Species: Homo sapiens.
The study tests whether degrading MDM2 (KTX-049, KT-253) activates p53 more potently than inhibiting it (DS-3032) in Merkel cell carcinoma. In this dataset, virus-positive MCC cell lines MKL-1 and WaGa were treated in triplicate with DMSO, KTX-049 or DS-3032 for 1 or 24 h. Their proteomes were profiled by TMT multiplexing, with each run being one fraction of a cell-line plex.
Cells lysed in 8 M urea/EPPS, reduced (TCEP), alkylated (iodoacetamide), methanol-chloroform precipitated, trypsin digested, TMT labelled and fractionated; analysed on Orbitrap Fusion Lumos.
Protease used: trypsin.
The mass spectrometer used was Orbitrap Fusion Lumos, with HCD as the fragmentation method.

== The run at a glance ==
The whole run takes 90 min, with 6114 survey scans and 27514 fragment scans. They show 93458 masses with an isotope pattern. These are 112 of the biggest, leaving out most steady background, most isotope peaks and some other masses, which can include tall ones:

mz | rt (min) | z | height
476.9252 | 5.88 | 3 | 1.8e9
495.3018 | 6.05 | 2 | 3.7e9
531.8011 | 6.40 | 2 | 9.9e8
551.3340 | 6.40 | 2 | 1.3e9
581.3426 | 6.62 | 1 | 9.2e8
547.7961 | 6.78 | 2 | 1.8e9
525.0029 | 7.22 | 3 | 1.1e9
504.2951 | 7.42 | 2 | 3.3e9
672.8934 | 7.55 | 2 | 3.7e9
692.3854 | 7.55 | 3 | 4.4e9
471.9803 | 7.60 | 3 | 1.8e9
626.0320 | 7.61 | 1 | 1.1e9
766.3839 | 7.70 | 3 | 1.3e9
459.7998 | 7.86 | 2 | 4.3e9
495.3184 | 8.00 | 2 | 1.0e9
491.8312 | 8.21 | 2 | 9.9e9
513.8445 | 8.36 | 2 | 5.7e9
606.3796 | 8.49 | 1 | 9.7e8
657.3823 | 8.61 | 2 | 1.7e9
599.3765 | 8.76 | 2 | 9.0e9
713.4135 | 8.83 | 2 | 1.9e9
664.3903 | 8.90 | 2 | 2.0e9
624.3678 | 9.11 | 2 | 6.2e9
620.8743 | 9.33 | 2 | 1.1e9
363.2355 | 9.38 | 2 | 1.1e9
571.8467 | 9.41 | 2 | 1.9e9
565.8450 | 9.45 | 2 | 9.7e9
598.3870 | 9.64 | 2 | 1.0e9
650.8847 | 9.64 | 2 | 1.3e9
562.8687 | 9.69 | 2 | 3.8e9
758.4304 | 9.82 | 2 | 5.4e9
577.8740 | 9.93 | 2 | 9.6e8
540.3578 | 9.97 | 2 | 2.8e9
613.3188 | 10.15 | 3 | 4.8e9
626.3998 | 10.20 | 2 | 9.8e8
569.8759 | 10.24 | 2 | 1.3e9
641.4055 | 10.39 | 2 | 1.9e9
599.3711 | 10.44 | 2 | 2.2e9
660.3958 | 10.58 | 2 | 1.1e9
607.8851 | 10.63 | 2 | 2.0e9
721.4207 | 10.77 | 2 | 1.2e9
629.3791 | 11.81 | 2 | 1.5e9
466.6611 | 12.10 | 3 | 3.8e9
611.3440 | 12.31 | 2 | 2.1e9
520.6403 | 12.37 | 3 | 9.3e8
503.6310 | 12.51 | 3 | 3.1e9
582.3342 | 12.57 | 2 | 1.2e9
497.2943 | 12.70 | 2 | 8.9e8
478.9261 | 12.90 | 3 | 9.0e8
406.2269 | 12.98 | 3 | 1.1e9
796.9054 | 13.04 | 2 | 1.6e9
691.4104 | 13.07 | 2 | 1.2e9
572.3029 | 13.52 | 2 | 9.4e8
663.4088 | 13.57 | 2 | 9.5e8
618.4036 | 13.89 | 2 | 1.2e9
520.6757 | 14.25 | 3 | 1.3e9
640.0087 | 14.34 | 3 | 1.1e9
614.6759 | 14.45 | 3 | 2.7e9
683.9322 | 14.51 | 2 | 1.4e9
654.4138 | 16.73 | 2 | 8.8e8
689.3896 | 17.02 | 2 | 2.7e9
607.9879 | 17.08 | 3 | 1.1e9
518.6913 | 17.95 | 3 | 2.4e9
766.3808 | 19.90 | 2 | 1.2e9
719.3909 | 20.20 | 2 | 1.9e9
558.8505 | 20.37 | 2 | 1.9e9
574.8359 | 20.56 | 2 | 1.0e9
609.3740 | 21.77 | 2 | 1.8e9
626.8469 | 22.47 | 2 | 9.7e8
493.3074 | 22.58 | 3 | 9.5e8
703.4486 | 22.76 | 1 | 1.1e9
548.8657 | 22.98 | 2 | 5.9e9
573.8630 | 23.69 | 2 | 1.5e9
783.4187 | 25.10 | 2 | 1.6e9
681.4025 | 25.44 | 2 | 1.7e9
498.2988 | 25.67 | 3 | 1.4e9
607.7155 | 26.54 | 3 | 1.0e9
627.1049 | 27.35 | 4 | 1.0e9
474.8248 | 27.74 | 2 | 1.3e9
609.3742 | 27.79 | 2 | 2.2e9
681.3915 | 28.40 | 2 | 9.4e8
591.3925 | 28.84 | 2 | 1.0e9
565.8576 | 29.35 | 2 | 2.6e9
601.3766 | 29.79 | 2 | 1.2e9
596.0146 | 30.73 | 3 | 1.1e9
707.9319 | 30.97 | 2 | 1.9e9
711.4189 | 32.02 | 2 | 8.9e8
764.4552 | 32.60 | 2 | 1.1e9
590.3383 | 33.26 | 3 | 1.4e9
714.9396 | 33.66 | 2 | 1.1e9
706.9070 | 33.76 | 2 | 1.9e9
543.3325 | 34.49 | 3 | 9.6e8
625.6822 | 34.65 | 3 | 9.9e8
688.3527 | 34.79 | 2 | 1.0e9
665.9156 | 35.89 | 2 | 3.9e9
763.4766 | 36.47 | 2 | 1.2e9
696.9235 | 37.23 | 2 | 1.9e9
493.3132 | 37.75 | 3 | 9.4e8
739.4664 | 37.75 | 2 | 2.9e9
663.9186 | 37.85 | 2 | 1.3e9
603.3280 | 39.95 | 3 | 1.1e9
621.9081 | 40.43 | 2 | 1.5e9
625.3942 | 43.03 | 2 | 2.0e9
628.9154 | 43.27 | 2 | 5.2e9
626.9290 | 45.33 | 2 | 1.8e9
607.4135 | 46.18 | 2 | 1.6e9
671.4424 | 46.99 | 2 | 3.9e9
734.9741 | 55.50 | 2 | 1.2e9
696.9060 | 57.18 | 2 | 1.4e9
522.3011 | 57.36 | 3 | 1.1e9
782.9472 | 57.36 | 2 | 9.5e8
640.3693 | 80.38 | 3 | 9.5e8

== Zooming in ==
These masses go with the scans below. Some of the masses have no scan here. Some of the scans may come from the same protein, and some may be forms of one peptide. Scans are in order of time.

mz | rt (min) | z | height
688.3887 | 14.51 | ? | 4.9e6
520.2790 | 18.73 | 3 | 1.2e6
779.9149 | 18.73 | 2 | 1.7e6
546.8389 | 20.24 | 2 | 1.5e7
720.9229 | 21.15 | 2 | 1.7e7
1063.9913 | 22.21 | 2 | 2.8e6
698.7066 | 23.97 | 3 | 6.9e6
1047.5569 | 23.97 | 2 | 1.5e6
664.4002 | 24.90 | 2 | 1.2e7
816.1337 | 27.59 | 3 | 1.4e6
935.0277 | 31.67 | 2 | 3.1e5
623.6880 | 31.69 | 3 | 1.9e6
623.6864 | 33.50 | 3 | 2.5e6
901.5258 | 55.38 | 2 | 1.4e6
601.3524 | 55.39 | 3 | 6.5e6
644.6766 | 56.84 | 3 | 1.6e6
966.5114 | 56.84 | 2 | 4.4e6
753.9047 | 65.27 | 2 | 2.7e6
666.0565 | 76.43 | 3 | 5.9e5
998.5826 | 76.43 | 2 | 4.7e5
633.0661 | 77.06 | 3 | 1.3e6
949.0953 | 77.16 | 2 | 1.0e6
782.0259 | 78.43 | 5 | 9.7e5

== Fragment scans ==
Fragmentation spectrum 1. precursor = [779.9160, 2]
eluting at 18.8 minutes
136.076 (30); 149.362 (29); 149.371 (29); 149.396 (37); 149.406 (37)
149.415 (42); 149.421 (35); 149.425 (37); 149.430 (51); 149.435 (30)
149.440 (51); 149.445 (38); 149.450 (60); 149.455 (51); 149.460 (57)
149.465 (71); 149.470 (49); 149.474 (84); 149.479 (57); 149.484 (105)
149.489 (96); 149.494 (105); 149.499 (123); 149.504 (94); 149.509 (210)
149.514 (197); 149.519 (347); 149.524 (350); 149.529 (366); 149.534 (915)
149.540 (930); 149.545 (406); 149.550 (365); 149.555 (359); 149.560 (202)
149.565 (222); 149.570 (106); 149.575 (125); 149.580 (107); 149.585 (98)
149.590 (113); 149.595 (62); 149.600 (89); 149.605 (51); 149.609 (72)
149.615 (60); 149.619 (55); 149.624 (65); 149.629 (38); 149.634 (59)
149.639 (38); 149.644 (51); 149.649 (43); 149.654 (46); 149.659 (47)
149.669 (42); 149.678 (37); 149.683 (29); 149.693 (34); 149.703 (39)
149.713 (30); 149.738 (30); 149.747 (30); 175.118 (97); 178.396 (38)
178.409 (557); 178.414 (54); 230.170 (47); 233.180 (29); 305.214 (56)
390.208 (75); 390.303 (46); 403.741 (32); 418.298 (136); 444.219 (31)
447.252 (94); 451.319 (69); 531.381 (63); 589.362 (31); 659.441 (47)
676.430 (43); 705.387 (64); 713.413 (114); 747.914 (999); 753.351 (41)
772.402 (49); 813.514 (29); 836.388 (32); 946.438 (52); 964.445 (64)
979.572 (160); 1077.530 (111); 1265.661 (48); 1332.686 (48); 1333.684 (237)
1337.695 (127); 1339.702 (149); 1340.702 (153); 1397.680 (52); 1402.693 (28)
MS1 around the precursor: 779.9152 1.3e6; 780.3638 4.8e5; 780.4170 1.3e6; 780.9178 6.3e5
Sequence: [TMTpro]-LIQM[Oxidation]AYESQR
Estimated probability: 0.90
Source protein: E3 ubiquitin-protein ligase LRSAM1 (LRSAM1, Q6UWE0)
Identified fragments: 747.914 (parent-CH4SO++), 418.298 (b1), 1077.530 (y9-CH4SO), 175.118 (y1), 390.208 (y3), 964.445 (y8-CH4SO), 531.381 (b2), 305.214 (tag ion), 659.441 (b3), 390.303 (a1), 753.351 (y6), 836.388 (y7-CH4SO), 136.076 (imm(Y)), 813.514 (b5-CH4SO)

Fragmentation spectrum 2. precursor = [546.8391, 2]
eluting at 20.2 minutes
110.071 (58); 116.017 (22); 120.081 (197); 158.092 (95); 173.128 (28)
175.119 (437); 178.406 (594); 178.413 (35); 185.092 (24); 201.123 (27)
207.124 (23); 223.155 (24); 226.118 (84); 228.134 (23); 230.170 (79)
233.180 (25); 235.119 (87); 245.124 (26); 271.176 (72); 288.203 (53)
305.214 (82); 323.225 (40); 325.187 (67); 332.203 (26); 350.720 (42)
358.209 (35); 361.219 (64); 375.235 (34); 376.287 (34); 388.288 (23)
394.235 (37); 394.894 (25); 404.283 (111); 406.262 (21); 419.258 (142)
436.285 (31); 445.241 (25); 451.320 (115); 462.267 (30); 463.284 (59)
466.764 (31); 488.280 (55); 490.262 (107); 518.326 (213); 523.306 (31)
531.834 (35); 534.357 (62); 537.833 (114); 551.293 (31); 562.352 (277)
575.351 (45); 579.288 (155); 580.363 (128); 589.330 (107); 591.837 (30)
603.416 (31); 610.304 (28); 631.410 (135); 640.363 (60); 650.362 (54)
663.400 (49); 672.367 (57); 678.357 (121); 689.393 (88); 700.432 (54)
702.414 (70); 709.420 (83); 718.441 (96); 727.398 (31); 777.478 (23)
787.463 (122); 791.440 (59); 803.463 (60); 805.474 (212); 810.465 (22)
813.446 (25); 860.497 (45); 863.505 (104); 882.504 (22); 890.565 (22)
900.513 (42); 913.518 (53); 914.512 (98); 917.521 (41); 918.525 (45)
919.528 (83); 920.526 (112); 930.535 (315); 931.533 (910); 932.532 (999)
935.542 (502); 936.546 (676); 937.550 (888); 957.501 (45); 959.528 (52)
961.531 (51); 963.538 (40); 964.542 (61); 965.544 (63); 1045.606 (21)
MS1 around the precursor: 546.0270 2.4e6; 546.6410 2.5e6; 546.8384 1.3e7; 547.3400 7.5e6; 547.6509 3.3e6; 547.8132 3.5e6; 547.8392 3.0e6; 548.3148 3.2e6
Sequence: [TMTpro]-VNLSSIR
Estimated probability: 0.99
Source protein: RING finger and SPRY domain-containing protein 1 (RSPRY1, Q96DX4)
Identified fragments: 175.119 (y1), 518.326 (b2), 805.474 (b5), 631.410 (b3), 787.463 (b5-H2O), 537.833 (parent-H2O++), 404.283 (b1), 718.441 (b4), 158.092 (y1-NH3), 689.393 (y6), 305.214 (tag ion), 271.176 (y2-NH3), 672.367 (y6-NH3), 700.432 (b4-H2O), 288.203 (y2), 575.351 (y5), 358.209 (y3-NH3), 376.287 (a1), 375.235 (y3), 603.416 (a3), 462.267 (y4), 445.241 (y4-NH3), 777.478 (a5)

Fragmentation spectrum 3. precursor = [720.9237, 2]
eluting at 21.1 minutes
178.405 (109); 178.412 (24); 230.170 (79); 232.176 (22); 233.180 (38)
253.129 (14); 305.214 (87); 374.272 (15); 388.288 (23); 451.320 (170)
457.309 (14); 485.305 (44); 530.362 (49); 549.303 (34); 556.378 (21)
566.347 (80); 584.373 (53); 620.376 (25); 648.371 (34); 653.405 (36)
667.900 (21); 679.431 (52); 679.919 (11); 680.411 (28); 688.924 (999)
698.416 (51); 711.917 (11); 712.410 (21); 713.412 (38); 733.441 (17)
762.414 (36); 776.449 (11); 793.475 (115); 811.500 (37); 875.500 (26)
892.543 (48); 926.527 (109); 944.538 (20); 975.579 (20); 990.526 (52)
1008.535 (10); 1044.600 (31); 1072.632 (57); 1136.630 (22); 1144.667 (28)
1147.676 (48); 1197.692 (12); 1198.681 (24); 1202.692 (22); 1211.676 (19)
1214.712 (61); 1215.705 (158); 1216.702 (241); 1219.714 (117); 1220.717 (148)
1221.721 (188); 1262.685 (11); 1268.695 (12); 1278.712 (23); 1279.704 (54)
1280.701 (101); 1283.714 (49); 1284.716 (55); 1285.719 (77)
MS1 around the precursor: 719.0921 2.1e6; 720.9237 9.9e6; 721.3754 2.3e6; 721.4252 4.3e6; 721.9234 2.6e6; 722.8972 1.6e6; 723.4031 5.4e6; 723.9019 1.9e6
Sequence: [TMTpro]-PM[Oxidation]VNLDK[TMTpro]
Estimated probability: 0.98
Source protein: SAP domain-containing ribonucleoprotein (SARNP, P82979)
Identified fragments: 688.924 (parent-CH4SO++), 451.320 (y1), 793.475 (y4), 926.527 (b6-CH4SO), 305.214 (tag ion), 566.347 (y2), 584.373 (b3-CH4SO), 679.431 (y3), 990.526 (b6), 698.416 (b4-CH4SO), 892.543 (y5), 485.305 (b2-CH4SO), 811.500 (b5-CH4SO), 762.414 (b4), 549.303 (b2), 648.371 (b3), 875.500 (b5), 620.376 (a3), 712.410 (parent-NH3++), 975.579 (y6-CH4SO), 374.272 (a1), 711.917 (parent-H2O++), 776.449 (y4-NH3)

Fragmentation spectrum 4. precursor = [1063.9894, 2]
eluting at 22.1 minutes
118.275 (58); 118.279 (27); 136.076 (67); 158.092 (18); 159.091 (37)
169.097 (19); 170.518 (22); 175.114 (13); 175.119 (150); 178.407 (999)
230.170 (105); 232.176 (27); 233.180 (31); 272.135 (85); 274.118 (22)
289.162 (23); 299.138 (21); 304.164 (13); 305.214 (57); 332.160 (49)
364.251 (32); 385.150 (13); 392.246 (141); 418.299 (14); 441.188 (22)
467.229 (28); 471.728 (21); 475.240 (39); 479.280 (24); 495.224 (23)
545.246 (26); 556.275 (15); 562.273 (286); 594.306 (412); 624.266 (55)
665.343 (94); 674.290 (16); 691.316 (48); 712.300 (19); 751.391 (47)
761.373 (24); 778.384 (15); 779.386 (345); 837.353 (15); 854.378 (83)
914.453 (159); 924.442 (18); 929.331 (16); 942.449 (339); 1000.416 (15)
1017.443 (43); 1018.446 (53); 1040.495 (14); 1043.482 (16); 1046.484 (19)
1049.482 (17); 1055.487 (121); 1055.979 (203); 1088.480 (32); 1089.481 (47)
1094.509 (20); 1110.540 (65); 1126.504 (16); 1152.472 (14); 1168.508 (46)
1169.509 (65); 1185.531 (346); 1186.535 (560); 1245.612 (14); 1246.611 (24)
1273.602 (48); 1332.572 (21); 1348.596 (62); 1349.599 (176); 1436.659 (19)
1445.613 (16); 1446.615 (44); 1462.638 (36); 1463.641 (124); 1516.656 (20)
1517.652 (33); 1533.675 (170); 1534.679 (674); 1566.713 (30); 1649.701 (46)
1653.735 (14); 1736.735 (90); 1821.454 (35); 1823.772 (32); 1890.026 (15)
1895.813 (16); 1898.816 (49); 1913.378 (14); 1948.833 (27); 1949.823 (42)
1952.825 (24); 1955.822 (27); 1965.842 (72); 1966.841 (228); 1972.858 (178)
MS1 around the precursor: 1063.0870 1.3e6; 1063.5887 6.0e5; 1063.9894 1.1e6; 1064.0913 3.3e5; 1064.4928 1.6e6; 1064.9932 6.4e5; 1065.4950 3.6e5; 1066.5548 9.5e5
Sequence: [TMTpro]-SSDANYPAYYESWNR
Estimated probability: 0.99
Source protein: Histone-lysine N-methyltransferase SETD1A (SETD1A, O15047)
Identified fragments: 594.306 (b3), 1185.531 (y9), 779.386 (b5), 942.449 (b6), 562.273 (y4), 1533.675 (y12), 914.453 (a6), 175.119 (y1), 392.246 (b1), 665.343 (b4), 272.135 (y2-NH3), 854.378 (y6), 136.076 (imm(Y)), 1110.540 (b8), 1169.509 (y9-NH3 M+1), 1348.596 (y10), 305.214 (tag ion), 624.266 (int. PAYYE), 1018.446 (y7 M+1), 332.160 (int. YPA), 1273.602 (b9), 691.316 (y5), 751.391 (a5), 1168.508 (y9-NH3), 1017.443 (y7), 475.240 (y3), 159.091 (imm(W)), 1462.638 (y11), 1517.652 (y12-NH3 M+1), 364.251 (a1), 1088.480 (y8), 545.246 (y4-NH3), 761.373 (b5-H2O), 479.280 (b2), 495.224 (int. YPAY), 289.162 (y2), 274.118 (int. SW), 1516.656 (y12-NH3), 169.097 (int. PA), 1436.659 (b10), 158.092 (y1-NH3), 924.442 (b6-H2O), 674.290 (y5-NH3), 1445.613 (y11-NH3), 837.353 (y6-NH3), 1000.416 (y7-NH3), 1245.612 (a9)

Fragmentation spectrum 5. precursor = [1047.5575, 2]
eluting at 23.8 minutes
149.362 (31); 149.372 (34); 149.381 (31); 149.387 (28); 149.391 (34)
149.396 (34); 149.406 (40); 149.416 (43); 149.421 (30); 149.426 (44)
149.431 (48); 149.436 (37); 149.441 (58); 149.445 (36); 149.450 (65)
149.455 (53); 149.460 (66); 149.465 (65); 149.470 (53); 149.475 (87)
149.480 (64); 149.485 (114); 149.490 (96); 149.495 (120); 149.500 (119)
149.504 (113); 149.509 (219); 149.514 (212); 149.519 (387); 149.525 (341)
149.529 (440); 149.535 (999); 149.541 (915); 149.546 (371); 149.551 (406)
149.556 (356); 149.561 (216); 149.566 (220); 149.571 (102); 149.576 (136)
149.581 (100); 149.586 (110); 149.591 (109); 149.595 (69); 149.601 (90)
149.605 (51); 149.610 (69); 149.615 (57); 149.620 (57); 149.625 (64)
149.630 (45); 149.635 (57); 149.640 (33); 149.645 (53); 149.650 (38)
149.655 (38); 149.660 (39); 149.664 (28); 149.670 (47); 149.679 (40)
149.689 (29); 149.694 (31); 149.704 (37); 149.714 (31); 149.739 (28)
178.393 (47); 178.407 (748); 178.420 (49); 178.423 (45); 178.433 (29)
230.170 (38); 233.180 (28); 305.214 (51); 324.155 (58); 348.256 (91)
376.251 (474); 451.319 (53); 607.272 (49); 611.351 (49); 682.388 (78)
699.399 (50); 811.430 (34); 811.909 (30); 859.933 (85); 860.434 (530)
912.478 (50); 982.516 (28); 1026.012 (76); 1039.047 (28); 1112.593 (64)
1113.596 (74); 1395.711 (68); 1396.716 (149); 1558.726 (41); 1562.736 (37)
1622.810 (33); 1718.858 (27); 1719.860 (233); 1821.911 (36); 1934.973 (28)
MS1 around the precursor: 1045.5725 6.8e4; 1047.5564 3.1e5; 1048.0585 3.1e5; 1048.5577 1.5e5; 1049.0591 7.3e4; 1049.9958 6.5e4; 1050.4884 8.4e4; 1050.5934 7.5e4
Sequence: [TMTpro]-APPEPADSLTEAC[Carbamidomethyl]K[TMTpro]
Estimated probability: 0.90
Source protein: Huntingtin-interacting protein 1 (HIP1, O00291)
Identified fragments: 376.251 (b1), 348.256 (a1), 859.933 (y13++), 682.388 (y3), 1113.596 (y7 M+1), 1395.711 (y10), 1112.593 (y7), 451.319 (y1), 305.214 (tag ion), 912.478 (y5), 699.399 (b4), 611.351 (y2), 811.430 (y4), 982.516 (b7), 1039.047 (parent-NH3++), 1718.858 (y13)

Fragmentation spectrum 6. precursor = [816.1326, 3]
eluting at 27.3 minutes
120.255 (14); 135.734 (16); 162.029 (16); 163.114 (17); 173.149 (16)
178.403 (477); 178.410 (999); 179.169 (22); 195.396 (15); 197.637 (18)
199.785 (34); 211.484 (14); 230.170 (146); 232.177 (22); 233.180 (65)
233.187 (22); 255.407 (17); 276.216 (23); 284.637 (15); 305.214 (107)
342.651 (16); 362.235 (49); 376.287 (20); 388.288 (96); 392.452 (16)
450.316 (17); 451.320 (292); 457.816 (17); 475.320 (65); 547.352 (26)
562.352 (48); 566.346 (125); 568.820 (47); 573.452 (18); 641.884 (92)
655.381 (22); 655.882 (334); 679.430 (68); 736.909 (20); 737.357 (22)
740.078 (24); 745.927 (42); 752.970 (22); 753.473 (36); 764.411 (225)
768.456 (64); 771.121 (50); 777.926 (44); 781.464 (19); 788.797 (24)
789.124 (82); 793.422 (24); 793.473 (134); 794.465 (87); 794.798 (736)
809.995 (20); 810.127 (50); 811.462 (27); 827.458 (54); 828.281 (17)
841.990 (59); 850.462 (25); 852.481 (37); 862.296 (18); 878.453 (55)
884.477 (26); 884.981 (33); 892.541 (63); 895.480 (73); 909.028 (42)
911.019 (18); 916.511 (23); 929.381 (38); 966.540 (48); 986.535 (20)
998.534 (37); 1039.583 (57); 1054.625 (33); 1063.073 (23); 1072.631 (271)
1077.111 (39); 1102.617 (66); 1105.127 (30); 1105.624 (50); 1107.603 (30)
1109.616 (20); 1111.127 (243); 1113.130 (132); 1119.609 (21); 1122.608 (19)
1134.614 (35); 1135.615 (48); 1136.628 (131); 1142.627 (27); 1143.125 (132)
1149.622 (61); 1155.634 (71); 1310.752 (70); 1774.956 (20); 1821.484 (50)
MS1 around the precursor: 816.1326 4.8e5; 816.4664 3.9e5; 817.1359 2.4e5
Against scan 3, this peptide measures about 1005.54 Da heavier. Recurring here: that scan's y1, y2, y3, y4 and y5.
Sequence: [TMTpro]-GLSSDNK[TMTpro]PM[Oxidation]VNLDK[TMTpro]
Estimated probability: 0.99
Source protein: SAP domain-containing ribonucleoprotein (SARNP, P82979)
Identified fragments: 794.798 (parent-CH4SO+++), 655.882 (b7++), 451.320 (y1), 1072.631 (y7-CH4SO), 764.411 (b5), 793.473 (y4), 1136.628 (y7), 566.346 (y2), 305.214 (tag ion), 1310.752 (b7), 679.430 (y3), 475.320 (b2), 892.541 (y5), 841.990 (y9++), 1039.583 (y6), 878.453 (b6), 827.458 (b10++), 810.127 (parent-H2O+++), 362.235 (b1), 562.352 (b3), 568.820 (y7++), 777.926 (b9++), 998.534 (b13++), 884.981 (b11++ M+1), 884.477 (b11++), 850.462 (a6), 1119.609 (y7-NH3), 809.995 (y9-CH4SO++), 986.535 (y12++)

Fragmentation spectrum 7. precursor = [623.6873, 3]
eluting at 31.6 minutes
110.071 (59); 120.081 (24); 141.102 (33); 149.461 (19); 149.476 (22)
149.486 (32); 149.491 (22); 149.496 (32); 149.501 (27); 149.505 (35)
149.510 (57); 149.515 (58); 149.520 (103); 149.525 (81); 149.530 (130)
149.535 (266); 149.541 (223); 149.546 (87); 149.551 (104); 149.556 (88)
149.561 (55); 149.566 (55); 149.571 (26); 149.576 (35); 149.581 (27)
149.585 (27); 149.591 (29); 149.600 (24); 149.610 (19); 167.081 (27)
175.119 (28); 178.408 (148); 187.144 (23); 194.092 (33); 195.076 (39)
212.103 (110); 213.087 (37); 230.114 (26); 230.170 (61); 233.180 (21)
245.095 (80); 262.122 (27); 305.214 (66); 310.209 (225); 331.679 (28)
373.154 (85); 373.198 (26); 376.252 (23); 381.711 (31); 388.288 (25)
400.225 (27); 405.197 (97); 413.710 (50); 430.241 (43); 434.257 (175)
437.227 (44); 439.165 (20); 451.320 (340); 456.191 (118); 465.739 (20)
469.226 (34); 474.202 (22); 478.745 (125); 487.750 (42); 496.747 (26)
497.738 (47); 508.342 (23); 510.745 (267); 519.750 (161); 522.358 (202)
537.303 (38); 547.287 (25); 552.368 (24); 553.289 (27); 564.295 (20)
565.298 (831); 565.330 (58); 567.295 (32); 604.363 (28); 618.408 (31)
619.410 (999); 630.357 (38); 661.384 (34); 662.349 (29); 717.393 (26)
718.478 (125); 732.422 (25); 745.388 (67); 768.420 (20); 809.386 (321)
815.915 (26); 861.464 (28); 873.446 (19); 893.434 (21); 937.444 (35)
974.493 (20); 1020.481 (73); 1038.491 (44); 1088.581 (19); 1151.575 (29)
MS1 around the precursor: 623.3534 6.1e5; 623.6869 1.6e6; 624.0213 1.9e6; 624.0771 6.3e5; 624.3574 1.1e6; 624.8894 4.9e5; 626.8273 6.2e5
Sequence: [TMTpro]-EMPM[Oxidation]QTLVPAK[TMTpro]
Estimated probability: 0.99
Source protein: Prosaposin (PSAP, P07602)
Identified fragments: 619.410 (y3), 565.298 (b2), 451.320 (y1), 809.386 (b4), 310.209 (y3++), 522.358 (y2), 434.257 (b1), 718.478 (y4), 212.103 (int. QT-H2O), 373.154 (int. PM[Oxidation]Q), 245.095 (int. PM[Oxidation]), 1020.481 (b6-H2O), 745.388 (b4-CH4SO), 305.214 (tag ion), 1038.491 (b6), 537.303 (a2), 937.444 (b5), 662.349 (b3), 1151.575 (b7), 230.114 (int. QT), 547.287 (b2-H2O), 474.202 (int. PM[Oxidation]QT), 974.493 (b6-CH4SO), 873.446 (b5-CH4SO)

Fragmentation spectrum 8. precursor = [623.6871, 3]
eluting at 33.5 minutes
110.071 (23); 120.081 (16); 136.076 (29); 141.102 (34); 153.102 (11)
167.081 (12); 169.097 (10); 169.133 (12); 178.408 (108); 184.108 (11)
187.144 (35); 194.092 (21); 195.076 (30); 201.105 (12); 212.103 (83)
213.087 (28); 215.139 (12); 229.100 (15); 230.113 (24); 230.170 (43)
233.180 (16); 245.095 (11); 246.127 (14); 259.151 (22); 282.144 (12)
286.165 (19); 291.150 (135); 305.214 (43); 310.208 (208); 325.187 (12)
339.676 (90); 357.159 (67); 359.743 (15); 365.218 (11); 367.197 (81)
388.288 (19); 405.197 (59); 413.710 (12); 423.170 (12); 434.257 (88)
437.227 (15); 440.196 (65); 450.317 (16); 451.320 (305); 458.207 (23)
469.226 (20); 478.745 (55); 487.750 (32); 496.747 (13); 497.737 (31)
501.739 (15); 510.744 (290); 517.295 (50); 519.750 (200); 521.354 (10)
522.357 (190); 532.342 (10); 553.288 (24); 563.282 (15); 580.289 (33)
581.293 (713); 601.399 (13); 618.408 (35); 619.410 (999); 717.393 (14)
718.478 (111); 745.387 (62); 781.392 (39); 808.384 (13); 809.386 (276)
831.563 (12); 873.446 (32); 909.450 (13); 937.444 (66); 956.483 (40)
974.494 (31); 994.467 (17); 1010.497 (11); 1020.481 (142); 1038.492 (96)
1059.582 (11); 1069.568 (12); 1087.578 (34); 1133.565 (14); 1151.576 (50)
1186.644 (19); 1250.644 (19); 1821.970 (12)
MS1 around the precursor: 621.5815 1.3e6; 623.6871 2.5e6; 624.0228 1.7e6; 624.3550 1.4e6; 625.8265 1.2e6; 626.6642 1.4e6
Same precursor as scan 7, but 2 min later. A modification may sit on another residue here, which would move the fragments between the two sites. The peaks in common include scan 7's b5, b6, b7, y1, y2, y3, y3++ and y4.
Sequence: [TMTpro]-EM[Oxidation]PMQTLVPAK[TMTpro]
Estimated probability: 0.99
Source protein: Prosaposin (PSAP, P07602)
Identified fragments: 619.410 (y3), 581.293 (b2), 451.320 (y1), 809.386 (b4), 310.208 (y3++), 522.357 (y2), 1020.481 (b6-H2O), 718.478 (y4), 1038.492 (b6), 434.257 (b1), 212.103 (int. QT-H2O), 357.159 (int. PMQ), 937.444 (b5), 745.387 (b4-CH4SO), 1151.576 (b7), 517.295 (b2-CH4SO), 305.214 (tag ion), 781.392 (a4), 187.144 (int. TL-CO), 141.102 (int. PA-CO), 1087.578 (b7-CH4SO), 873.446 (b5-CH4SO), 974.494 (b6-CH4SO), 230.113 (int. QT), 458.207 (int. PMQT), 1250.644 (b8), 1186.644 (b8-CH4SO), 563.282 (b2-H2O), 359.743 (y4++), 229.100 (int. PM), 1133.565 (b7-H2O), 601.399 (y3-H2O), 909.450 (a5), 215.139 (int. TL), 201.105 (int. PM-CO), 831.563 (y5), 1010.497 (a6), 245.095 (int. M[Oxidation]P), 169.097 (int. PA)

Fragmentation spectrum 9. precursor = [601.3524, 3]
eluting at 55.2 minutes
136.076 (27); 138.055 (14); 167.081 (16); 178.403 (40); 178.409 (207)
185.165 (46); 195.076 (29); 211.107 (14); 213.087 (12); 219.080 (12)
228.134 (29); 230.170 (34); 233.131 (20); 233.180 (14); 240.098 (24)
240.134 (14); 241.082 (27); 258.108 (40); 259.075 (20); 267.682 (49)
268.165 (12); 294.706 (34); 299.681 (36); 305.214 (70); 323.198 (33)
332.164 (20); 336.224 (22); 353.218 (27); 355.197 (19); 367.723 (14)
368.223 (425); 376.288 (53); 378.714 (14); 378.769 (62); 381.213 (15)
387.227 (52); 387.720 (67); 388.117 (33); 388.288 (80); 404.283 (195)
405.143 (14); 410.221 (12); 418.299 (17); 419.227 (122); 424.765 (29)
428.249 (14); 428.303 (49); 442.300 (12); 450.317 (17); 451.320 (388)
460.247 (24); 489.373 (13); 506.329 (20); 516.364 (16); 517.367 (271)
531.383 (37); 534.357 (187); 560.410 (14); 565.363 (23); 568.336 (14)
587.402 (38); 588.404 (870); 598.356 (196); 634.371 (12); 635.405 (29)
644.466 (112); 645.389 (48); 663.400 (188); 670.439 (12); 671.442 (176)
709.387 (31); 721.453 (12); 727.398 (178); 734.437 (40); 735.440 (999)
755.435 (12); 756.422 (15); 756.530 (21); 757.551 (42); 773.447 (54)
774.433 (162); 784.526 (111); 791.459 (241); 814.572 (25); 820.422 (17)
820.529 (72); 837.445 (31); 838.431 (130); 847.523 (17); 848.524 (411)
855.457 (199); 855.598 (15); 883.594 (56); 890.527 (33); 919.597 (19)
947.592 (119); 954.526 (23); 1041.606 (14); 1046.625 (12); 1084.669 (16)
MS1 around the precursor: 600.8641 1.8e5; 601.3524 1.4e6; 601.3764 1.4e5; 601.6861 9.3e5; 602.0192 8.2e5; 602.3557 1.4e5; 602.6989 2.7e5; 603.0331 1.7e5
Sequence: [TMTpro]-VLAM[Oxidation]LVQEM[Oxidation]K[TMTpro]
Estimated probability: 0.99
Source protein: Histone-lysine N-methyltransferase SETD1A (SETD1A, O15047)
Identified fragments: 735.440 (b4), 588.404 (b3), 848.524 (b5), 451.320 (y1), 517.367 (b2), 791.459 (y4-CH4SO), 855.457 (y4), 598.356 (y2), 404.283 (b1), 663.400 (y3-CH4SO), 534.357 (y2-CH4SO), 727.398 (y3), 671.442 (b4-CH4SO), 838.431 (y4-NH3), 419.227 (y4-H2O++), 947.592 (b6), 784.526 (b5-CH4SO), 820.529 (a5), 305.214 (tag ion), 883.594 (b6-CH4SO), 376.288 (a1), 267.682 (y2-CH4SO++), 258.108 (int. QE), 299.681 (y2++), 890.527 (y5-CH4SO), 837.445 (y4-H2O), 709.387 (y3-H2O), 228.134 (int. VQ), 240.098 (int. QE-H2O), 954.526 (y5), 332.164 (int. LAM[Oxidation]), 919.597 (a6), 355.197 (y3-H2O++), 405.143 (int. QEM[Oxidation]), 560.410 (a3), 489.373 (a2), 219.080 (int. AM[Oxidation])

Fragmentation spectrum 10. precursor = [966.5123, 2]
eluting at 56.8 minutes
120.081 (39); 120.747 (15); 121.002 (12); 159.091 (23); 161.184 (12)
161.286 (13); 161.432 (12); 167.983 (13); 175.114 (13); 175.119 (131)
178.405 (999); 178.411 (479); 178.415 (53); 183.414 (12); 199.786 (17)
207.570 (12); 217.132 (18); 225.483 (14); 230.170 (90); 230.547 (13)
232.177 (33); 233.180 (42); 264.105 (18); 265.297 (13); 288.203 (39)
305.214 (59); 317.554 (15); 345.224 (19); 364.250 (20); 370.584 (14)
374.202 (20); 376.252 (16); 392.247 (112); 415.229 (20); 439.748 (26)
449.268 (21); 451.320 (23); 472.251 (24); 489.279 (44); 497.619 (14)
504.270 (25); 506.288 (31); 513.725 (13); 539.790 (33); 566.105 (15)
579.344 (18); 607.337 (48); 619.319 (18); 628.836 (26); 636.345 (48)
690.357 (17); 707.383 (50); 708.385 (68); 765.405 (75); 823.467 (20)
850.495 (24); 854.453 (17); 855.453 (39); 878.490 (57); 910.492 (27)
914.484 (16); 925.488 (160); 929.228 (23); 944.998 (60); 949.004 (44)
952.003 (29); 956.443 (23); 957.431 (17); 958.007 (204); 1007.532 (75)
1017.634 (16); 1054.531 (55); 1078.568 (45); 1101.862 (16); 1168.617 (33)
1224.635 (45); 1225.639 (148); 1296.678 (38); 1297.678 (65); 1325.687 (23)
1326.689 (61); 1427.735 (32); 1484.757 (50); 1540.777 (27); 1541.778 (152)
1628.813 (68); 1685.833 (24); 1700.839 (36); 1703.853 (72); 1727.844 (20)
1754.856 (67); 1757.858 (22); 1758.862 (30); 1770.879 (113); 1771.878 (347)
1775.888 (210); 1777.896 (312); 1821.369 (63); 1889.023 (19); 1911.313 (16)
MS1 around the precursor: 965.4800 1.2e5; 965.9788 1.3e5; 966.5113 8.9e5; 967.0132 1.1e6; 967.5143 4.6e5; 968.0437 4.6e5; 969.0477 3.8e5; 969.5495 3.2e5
Sequence: [TMTpro]-SGGTTGIEAFAFGSGLR
Estimated probability: 0.99
Source protein: Histone-lysine N-methyltransferase SETD1A (SETD1A, O15047)
Identified fragments: 925.488 (y9), 1225.639 (b10), 175.119 (y1), 392.247 (b1), 1007.532 (b8), 765.405 (b6), 708.385 (b5), 305.214 (tag ion), 878.490 (b7), 1054.531 (y10), 707.383 (y7), 607.337 (b4), 636.345 (y6), 1078.568 (b9), 1224.635 (y12), 489.279 (y5), 120.081 (imm(F)), 288.203 (y2), 1296.678 (b11), 506.288 (b3), 1540.777 (y16), 472.251 (y5-NH3), 850.495 (a7), 1325.687 (y13), 449.268 (b2), 364.250 (a1), 415.229 (y4-NH3), 345.224 (y3), 579.344 (a4), 619.319 (y6-NH3), 854.453 (y8), 690.357 (y7-NH3)

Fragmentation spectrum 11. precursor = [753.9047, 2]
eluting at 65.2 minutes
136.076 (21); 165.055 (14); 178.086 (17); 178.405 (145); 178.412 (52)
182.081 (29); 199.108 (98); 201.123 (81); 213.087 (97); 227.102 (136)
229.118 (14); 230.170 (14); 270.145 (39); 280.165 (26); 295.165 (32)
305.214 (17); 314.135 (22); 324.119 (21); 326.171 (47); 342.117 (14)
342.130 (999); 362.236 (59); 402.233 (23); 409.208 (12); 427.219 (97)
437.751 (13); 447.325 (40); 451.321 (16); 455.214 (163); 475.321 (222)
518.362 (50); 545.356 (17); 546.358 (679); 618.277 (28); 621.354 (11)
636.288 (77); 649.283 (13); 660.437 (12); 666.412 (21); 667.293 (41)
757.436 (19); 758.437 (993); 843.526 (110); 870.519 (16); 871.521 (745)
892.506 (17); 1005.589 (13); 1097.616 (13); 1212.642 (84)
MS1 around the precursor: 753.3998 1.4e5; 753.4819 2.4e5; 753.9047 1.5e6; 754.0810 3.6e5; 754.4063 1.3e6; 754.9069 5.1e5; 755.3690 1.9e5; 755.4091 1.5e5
Sequence: [TMTpro]-GLAPDLPEDLY
Estimated probability: 0.99
Source protein: Small ribosomal subunit protein uS15 (RPS13, P62277)
Identified fragments: 342.130 (int. PED), 758.437 (b5), 871.521 (b6), 546.358 (b3), 475.321 (b2), 455.214 (int. DLPE), 227.102 (int. PE), 843.526 (a6), 199.108 (int. PE-CO), 213.087 (int. PD), 1212.642 (b9), 201.123 (int. DL-CO), 636.288 (y5), 362.236 (b1), 518.362 (a3), 326.171 (int. PDL), 667.293 (int. PDLPED), 447.325 (a2), 295.165 (y2), 182.081 (y1), 618.277 (y5-H2O), 136.076 (imm(Y)), 324.119 (int. PED-H2O), 305.214 (tag ion), 229.118 (int. DL), 1097.616 (b8)

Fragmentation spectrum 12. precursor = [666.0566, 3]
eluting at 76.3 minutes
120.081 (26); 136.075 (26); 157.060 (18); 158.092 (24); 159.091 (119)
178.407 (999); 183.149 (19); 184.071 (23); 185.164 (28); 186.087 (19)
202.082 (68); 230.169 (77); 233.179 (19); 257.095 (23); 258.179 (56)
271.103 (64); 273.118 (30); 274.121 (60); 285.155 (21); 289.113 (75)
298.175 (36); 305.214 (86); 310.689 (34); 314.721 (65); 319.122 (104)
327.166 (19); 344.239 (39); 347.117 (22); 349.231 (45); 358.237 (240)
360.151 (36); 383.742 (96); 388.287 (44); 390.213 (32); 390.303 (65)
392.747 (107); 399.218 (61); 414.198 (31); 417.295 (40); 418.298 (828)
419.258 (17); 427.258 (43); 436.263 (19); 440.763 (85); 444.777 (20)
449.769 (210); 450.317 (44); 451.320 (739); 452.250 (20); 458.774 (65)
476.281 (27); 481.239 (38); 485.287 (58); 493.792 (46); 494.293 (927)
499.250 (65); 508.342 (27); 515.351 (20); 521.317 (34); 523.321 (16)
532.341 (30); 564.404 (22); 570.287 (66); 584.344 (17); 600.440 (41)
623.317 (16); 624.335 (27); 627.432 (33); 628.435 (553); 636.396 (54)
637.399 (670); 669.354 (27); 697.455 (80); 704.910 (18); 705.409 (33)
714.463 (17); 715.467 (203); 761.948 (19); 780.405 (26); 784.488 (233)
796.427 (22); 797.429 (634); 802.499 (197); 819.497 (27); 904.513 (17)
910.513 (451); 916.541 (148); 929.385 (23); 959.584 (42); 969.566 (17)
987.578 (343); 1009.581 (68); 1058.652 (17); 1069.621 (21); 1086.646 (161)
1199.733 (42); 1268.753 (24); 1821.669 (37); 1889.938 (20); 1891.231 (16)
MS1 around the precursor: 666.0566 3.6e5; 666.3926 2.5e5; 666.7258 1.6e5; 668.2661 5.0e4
Sequence: [TMTpro]-LPLSSNAVLC[Carbamidomethyl]WK[TMTpro]
Estimated probability: 0.99
Source protein: Huntingtin-interacting protein 1 (HIP1, O00291)
Identified fragments: 418.298 (b1), 451.320 (y1), 637.399 (y2), 797.429 (y3), 628.435 (b3), 910.513 (y4), 987.578 (b7), 784.488 (b5-H2O), 715.467 (b4), 802.499 (b5), 1086.646 (b8), 916.541 (b6), 159.091 (imm(W)), 319.122 (int. C[Carbamidomethyl]W-CO), 305.214 (tag ion), 697.455 (b4-H2O), 289.113 (int. SSN), 202.082 (int. SN), 1009.581 (y5), 570.287 (int. PLSSNA), 499.250 (int. PLSSN), 390.303 (a1), 271.103 (int. SSN-H2O), 399.218 (y3++), 274.121 (int. LC[Carbamidomethyl]), 959.584 (a7), 1199.733 (b9), 600.440 (a3), 298.175 (int. PLS), 360.151 (int. SSNA), 310.689 (y2-NH3++), 273.118 (int. SNA), 780.405 (y3-NH3), 158.092 (int. NA-CO), 184.071 (int. SN-H2O), 347.117 (int. C[Carbamidomethyl]W), 285.155 (int. NAV), 1069.621 (b8-NH3), 515.351 (b2), 186.087 (int. NA), 1058.652 (a8), 969.566 (b7-H2O)

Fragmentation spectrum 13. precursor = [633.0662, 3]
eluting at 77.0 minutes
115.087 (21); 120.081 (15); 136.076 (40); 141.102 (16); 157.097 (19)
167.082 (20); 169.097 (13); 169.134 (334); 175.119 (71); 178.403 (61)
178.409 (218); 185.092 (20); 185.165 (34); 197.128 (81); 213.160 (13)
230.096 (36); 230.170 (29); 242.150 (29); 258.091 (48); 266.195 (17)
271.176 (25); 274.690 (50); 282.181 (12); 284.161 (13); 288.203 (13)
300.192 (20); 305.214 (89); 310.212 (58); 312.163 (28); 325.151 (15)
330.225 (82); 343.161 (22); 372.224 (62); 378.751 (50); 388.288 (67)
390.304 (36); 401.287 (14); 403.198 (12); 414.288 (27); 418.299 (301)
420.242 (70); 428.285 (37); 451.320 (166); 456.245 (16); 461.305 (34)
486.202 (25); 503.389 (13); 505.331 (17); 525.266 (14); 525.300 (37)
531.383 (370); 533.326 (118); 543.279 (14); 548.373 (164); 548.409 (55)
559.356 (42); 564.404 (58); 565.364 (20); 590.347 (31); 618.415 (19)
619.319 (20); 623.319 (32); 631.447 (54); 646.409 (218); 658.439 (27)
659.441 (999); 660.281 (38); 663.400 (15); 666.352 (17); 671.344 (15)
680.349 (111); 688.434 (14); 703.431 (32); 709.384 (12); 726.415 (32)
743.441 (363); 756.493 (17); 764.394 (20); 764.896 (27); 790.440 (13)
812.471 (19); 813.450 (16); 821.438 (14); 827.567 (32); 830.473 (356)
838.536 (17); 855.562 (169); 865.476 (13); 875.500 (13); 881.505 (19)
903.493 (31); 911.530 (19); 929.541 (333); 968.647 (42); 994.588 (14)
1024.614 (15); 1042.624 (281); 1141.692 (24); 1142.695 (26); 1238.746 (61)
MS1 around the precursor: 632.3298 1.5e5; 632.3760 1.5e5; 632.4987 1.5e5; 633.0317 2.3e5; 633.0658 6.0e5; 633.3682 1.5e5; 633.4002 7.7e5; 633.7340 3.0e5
Sequence: [TMTpro]-LLQPVIVSPSGTILR
Estimated probability: 0.99
Source protein: Syntaxin-binding protein 5 (STXBP5, Q5T5C0)
Identified fragments: 659.441 (b3), 531.383 (b2), 743.441 (y7), 830.473 (y8), 169.134 (int. PV-CO), 929.541 (y9), 418.299 (b1), 1042.624 (y10), 855.562 (b5), 305.214 (tag ion), 197.128 (int. PV), 175.119 (y1), 372.224 (y7++), 1238.746 (y12), 310.212 (int. PVI), 631.447 (a3), 968.647 (b6), 559.356 (y5), 390.304 (a1), 185.165 (int. VI-CO), 726.415 (y7-NH3), 827.567 (a5), 242.150 (int. LQ), 1142.695 (y11 M+1), 271.176 (y2-NH3), 1141.692 (y11), 343.161 (int. PSGT), 300.192 (int. IVS), 185.092 (int. SP), 167.082 (int. SP-H2O), 911.530 (y9-H2O), 157.097 (int. SP-CO), 838.536 (b5-NH3), 756.493 (b4), 456.245 (int. PSGTI), 813.450 (y8-NH3), 1024.614 (y10-H2O), 401.287 (y3), 284.161 (int. VSP), 213.160 (int. VI), 288.203 (y2), 503.389 (a2), 282.181 (int. IVS-H2O)

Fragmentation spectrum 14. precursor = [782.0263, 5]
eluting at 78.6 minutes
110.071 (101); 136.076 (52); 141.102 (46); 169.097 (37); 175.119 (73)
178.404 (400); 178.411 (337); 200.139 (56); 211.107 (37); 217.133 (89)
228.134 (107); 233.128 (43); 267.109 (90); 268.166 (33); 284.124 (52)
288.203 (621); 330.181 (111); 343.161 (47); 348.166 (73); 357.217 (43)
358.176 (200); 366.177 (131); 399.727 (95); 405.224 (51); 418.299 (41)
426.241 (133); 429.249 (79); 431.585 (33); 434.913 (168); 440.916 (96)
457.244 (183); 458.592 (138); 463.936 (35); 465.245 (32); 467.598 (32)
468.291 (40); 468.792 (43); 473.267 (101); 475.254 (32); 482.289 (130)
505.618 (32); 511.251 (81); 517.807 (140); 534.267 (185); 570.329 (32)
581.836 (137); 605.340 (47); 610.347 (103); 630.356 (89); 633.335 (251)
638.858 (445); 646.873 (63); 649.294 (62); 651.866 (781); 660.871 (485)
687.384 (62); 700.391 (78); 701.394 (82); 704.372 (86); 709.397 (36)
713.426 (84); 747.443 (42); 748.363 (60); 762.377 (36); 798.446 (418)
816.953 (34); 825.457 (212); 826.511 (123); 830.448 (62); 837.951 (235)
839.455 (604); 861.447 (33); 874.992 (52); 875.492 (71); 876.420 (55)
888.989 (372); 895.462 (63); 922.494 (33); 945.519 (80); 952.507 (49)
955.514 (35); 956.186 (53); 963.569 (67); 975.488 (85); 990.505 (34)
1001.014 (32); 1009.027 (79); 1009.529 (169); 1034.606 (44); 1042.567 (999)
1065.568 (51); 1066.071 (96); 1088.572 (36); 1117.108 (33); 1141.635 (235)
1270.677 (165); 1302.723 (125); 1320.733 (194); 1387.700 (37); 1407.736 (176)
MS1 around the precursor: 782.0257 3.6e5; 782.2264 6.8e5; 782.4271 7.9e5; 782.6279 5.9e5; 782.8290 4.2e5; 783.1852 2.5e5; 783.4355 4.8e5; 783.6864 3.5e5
Sequence: [TMTpro]-LTGHLHAQGTPPYVINLDPAVHEVPFPANIDIR
Estimated probability: 0.99
Source protein: GPN-loop GTPase 1 (GPN1, Q9HCN4)
Identified fragments: 1042.567 (y9), 651.866 (b10-H2O++), 288.203 (y2), 839.455 (b13++), 660.871 (b10++), 798.446 (y7), 888.989 (b14++), 633.335 (int. PAVHEV), 1141.635 (y10), 837.951 (y15++), 358.176 (int. PPY), 1320.733 (b10), 534.267 (int. PAVHE), 457.244 (int. PPYV), 1407.736 (y12), 1009.529 (y18++ M+1), 1270.677 (y11), 517.807 (b7++), 581.836 (b8++), 366.177 (int. VHE), 482.289 (b6++), 1302.723 (b10-H2O), 826.511 (b5), 228.134 (int. IN), 610.347 (b9++), 110.071 (imm(H)), 440.916 (b10+++), 1066.071 (y19++ M+1), 399.727 (y7++), 267.109 (int. HE), 630.356 (y5), 704.372 (y12++), 713.426 (b4), 701.394 (y6), 511.251 (int. PANID), 945.519 (y8), 1009.027 (y18++), 700.391 (b11-H2O++), 175.119 (y1), 348.166 (int. VHE-H2O), 963.569 (b6), 895.462 (y16++), 830.448 (y22+++), 200.139 (int. IN-CO), 136.076 (imm(Y)), 284.124 (int. DPA), 405.224 (int. PAVH), 1065.568 (y19++), 343.161 (int. NLD), 141.102 (int. PA-CO), 1034.606 (b7), 357.217 (b4++), 418.299 (b1), 169.097 (int. PA), 709.397 (b11++), 955.514 (b24+++), 268.166 (int. PAV), 922.494 (b23+++), 465.245 (int. VHEV), 570.329 (int. PPYVI), 505.618 (b12+++)

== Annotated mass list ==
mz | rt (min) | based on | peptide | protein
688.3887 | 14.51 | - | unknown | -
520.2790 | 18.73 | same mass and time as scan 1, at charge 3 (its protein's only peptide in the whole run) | [TMTpro]-LIQM[Oxidation]AYESQR | LRSAM1 (rests on one peptide)
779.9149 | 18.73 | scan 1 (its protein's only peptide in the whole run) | [TMTpro]-LIQM[Oxidation]AYESQR | LRSAM1 (rests on one peptide)
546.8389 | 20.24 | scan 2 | [TMTpro]-VNLSSIR | RSPRY1
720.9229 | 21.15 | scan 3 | [TMTpro]-PM[Oxidation]VNLDK[TMTpro] | SARNP
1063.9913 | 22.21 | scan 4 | [TMTpro]-SSDANYPAYYESWNR | SETD1A
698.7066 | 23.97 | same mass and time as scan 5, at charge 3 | [TMTpro]-APPEPADSLTEAC[Carbamidomethyl]K[TMTpro] | HIP1
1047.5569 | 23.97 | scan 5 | [TMTpro]-APPEPADSLTEAC[Carbamidomethyl]K[TMTpro] | HIP1
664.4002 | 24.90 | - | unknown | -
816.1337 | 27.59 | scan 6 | [TMTpro]-GLSSDNK[TMTpro]PM[Oxidation]VNLDK[TMTpro] | SARNP
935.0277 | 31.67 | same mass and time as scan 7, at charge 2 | [TMTpro]-EMPM[Oxidation]QTLVPAK[TMTpro] | PSAP
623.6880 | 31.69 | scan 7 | [TMTpro]-EMPM[Oxidation]QTLVPAK[TMTpro] | PSAP
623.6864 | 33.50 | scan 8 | [TMTpro]-EM[Oxidation]PMQTLVPAK[TMTpro] | PSAP
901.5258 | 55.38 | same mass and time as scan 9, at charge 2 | [TMTpro]-VLAM[Oxidation]LVQEM[Oxidation]K[TMTpro] | SETD1A
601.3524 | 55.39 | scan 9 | [TMTpro]-VLAM[Oxidation]LVQEM[Oxidation]K[TMTpro] | SETD1A
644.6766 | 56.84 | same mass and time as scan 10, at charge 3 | [TMTpro]-SGGTTGIEAFAFGSGLR | SETD1A
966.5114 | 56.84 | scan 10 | [TMTpro]-SGGTTGIEAFAFGSGLR | SETD1A
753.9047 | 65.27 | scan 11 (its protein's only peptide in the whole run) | [TMTpro]-GLAPDLPEDLY | RPS13 (rests on one peptide)
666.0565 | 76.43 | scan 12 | [TMTpro]-LPLSSNAVLC[Carbamidomethyl]WK[TMTpro] | HIP1
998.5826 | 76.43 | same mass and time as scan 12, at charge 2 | [TMTpro]-LPLSSNAVLC[Carbamidomethyl]WK[TMTpro] | HIP1
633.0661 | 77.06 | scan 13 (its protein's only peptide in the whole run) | [TMTpro]-LLQPVIVSPSGTILR | STXBP5 (rests on one peptide)
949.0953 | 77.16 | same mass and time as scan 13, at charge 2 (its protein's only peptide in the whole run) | [TMTpro]-LLQPVIVSPSGTILR | STXBP5 (rests on one peptide)
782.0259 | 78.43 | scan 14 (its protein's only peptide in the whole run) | [TMTpro]-LTGHLHAQGTPPYVINLDPAVHEVPFPANIDIR | GPN1 (rests on one peptide)

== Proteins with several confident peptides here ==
- Scans 3 and 6: 2 peptides of SAP domain-containing ribonucleoprotein (SARNP, P82979). These scans cover residues 136-149 of its 210 residues.
- Scans 4, 9 and 10: 3 peptides of Histone-lysine N-methyltransferase SETD1A (SETD1A, O15047). These scans cover residues 361-375, 794-803 and 869-885 of its 1707 residues.
- Scans 5 and 12: 2 peptides of Huntingtin-interacting protein 1 (HIP1, O00291). These scans cover residues 83-94 and 713-726 of its 1037 residues.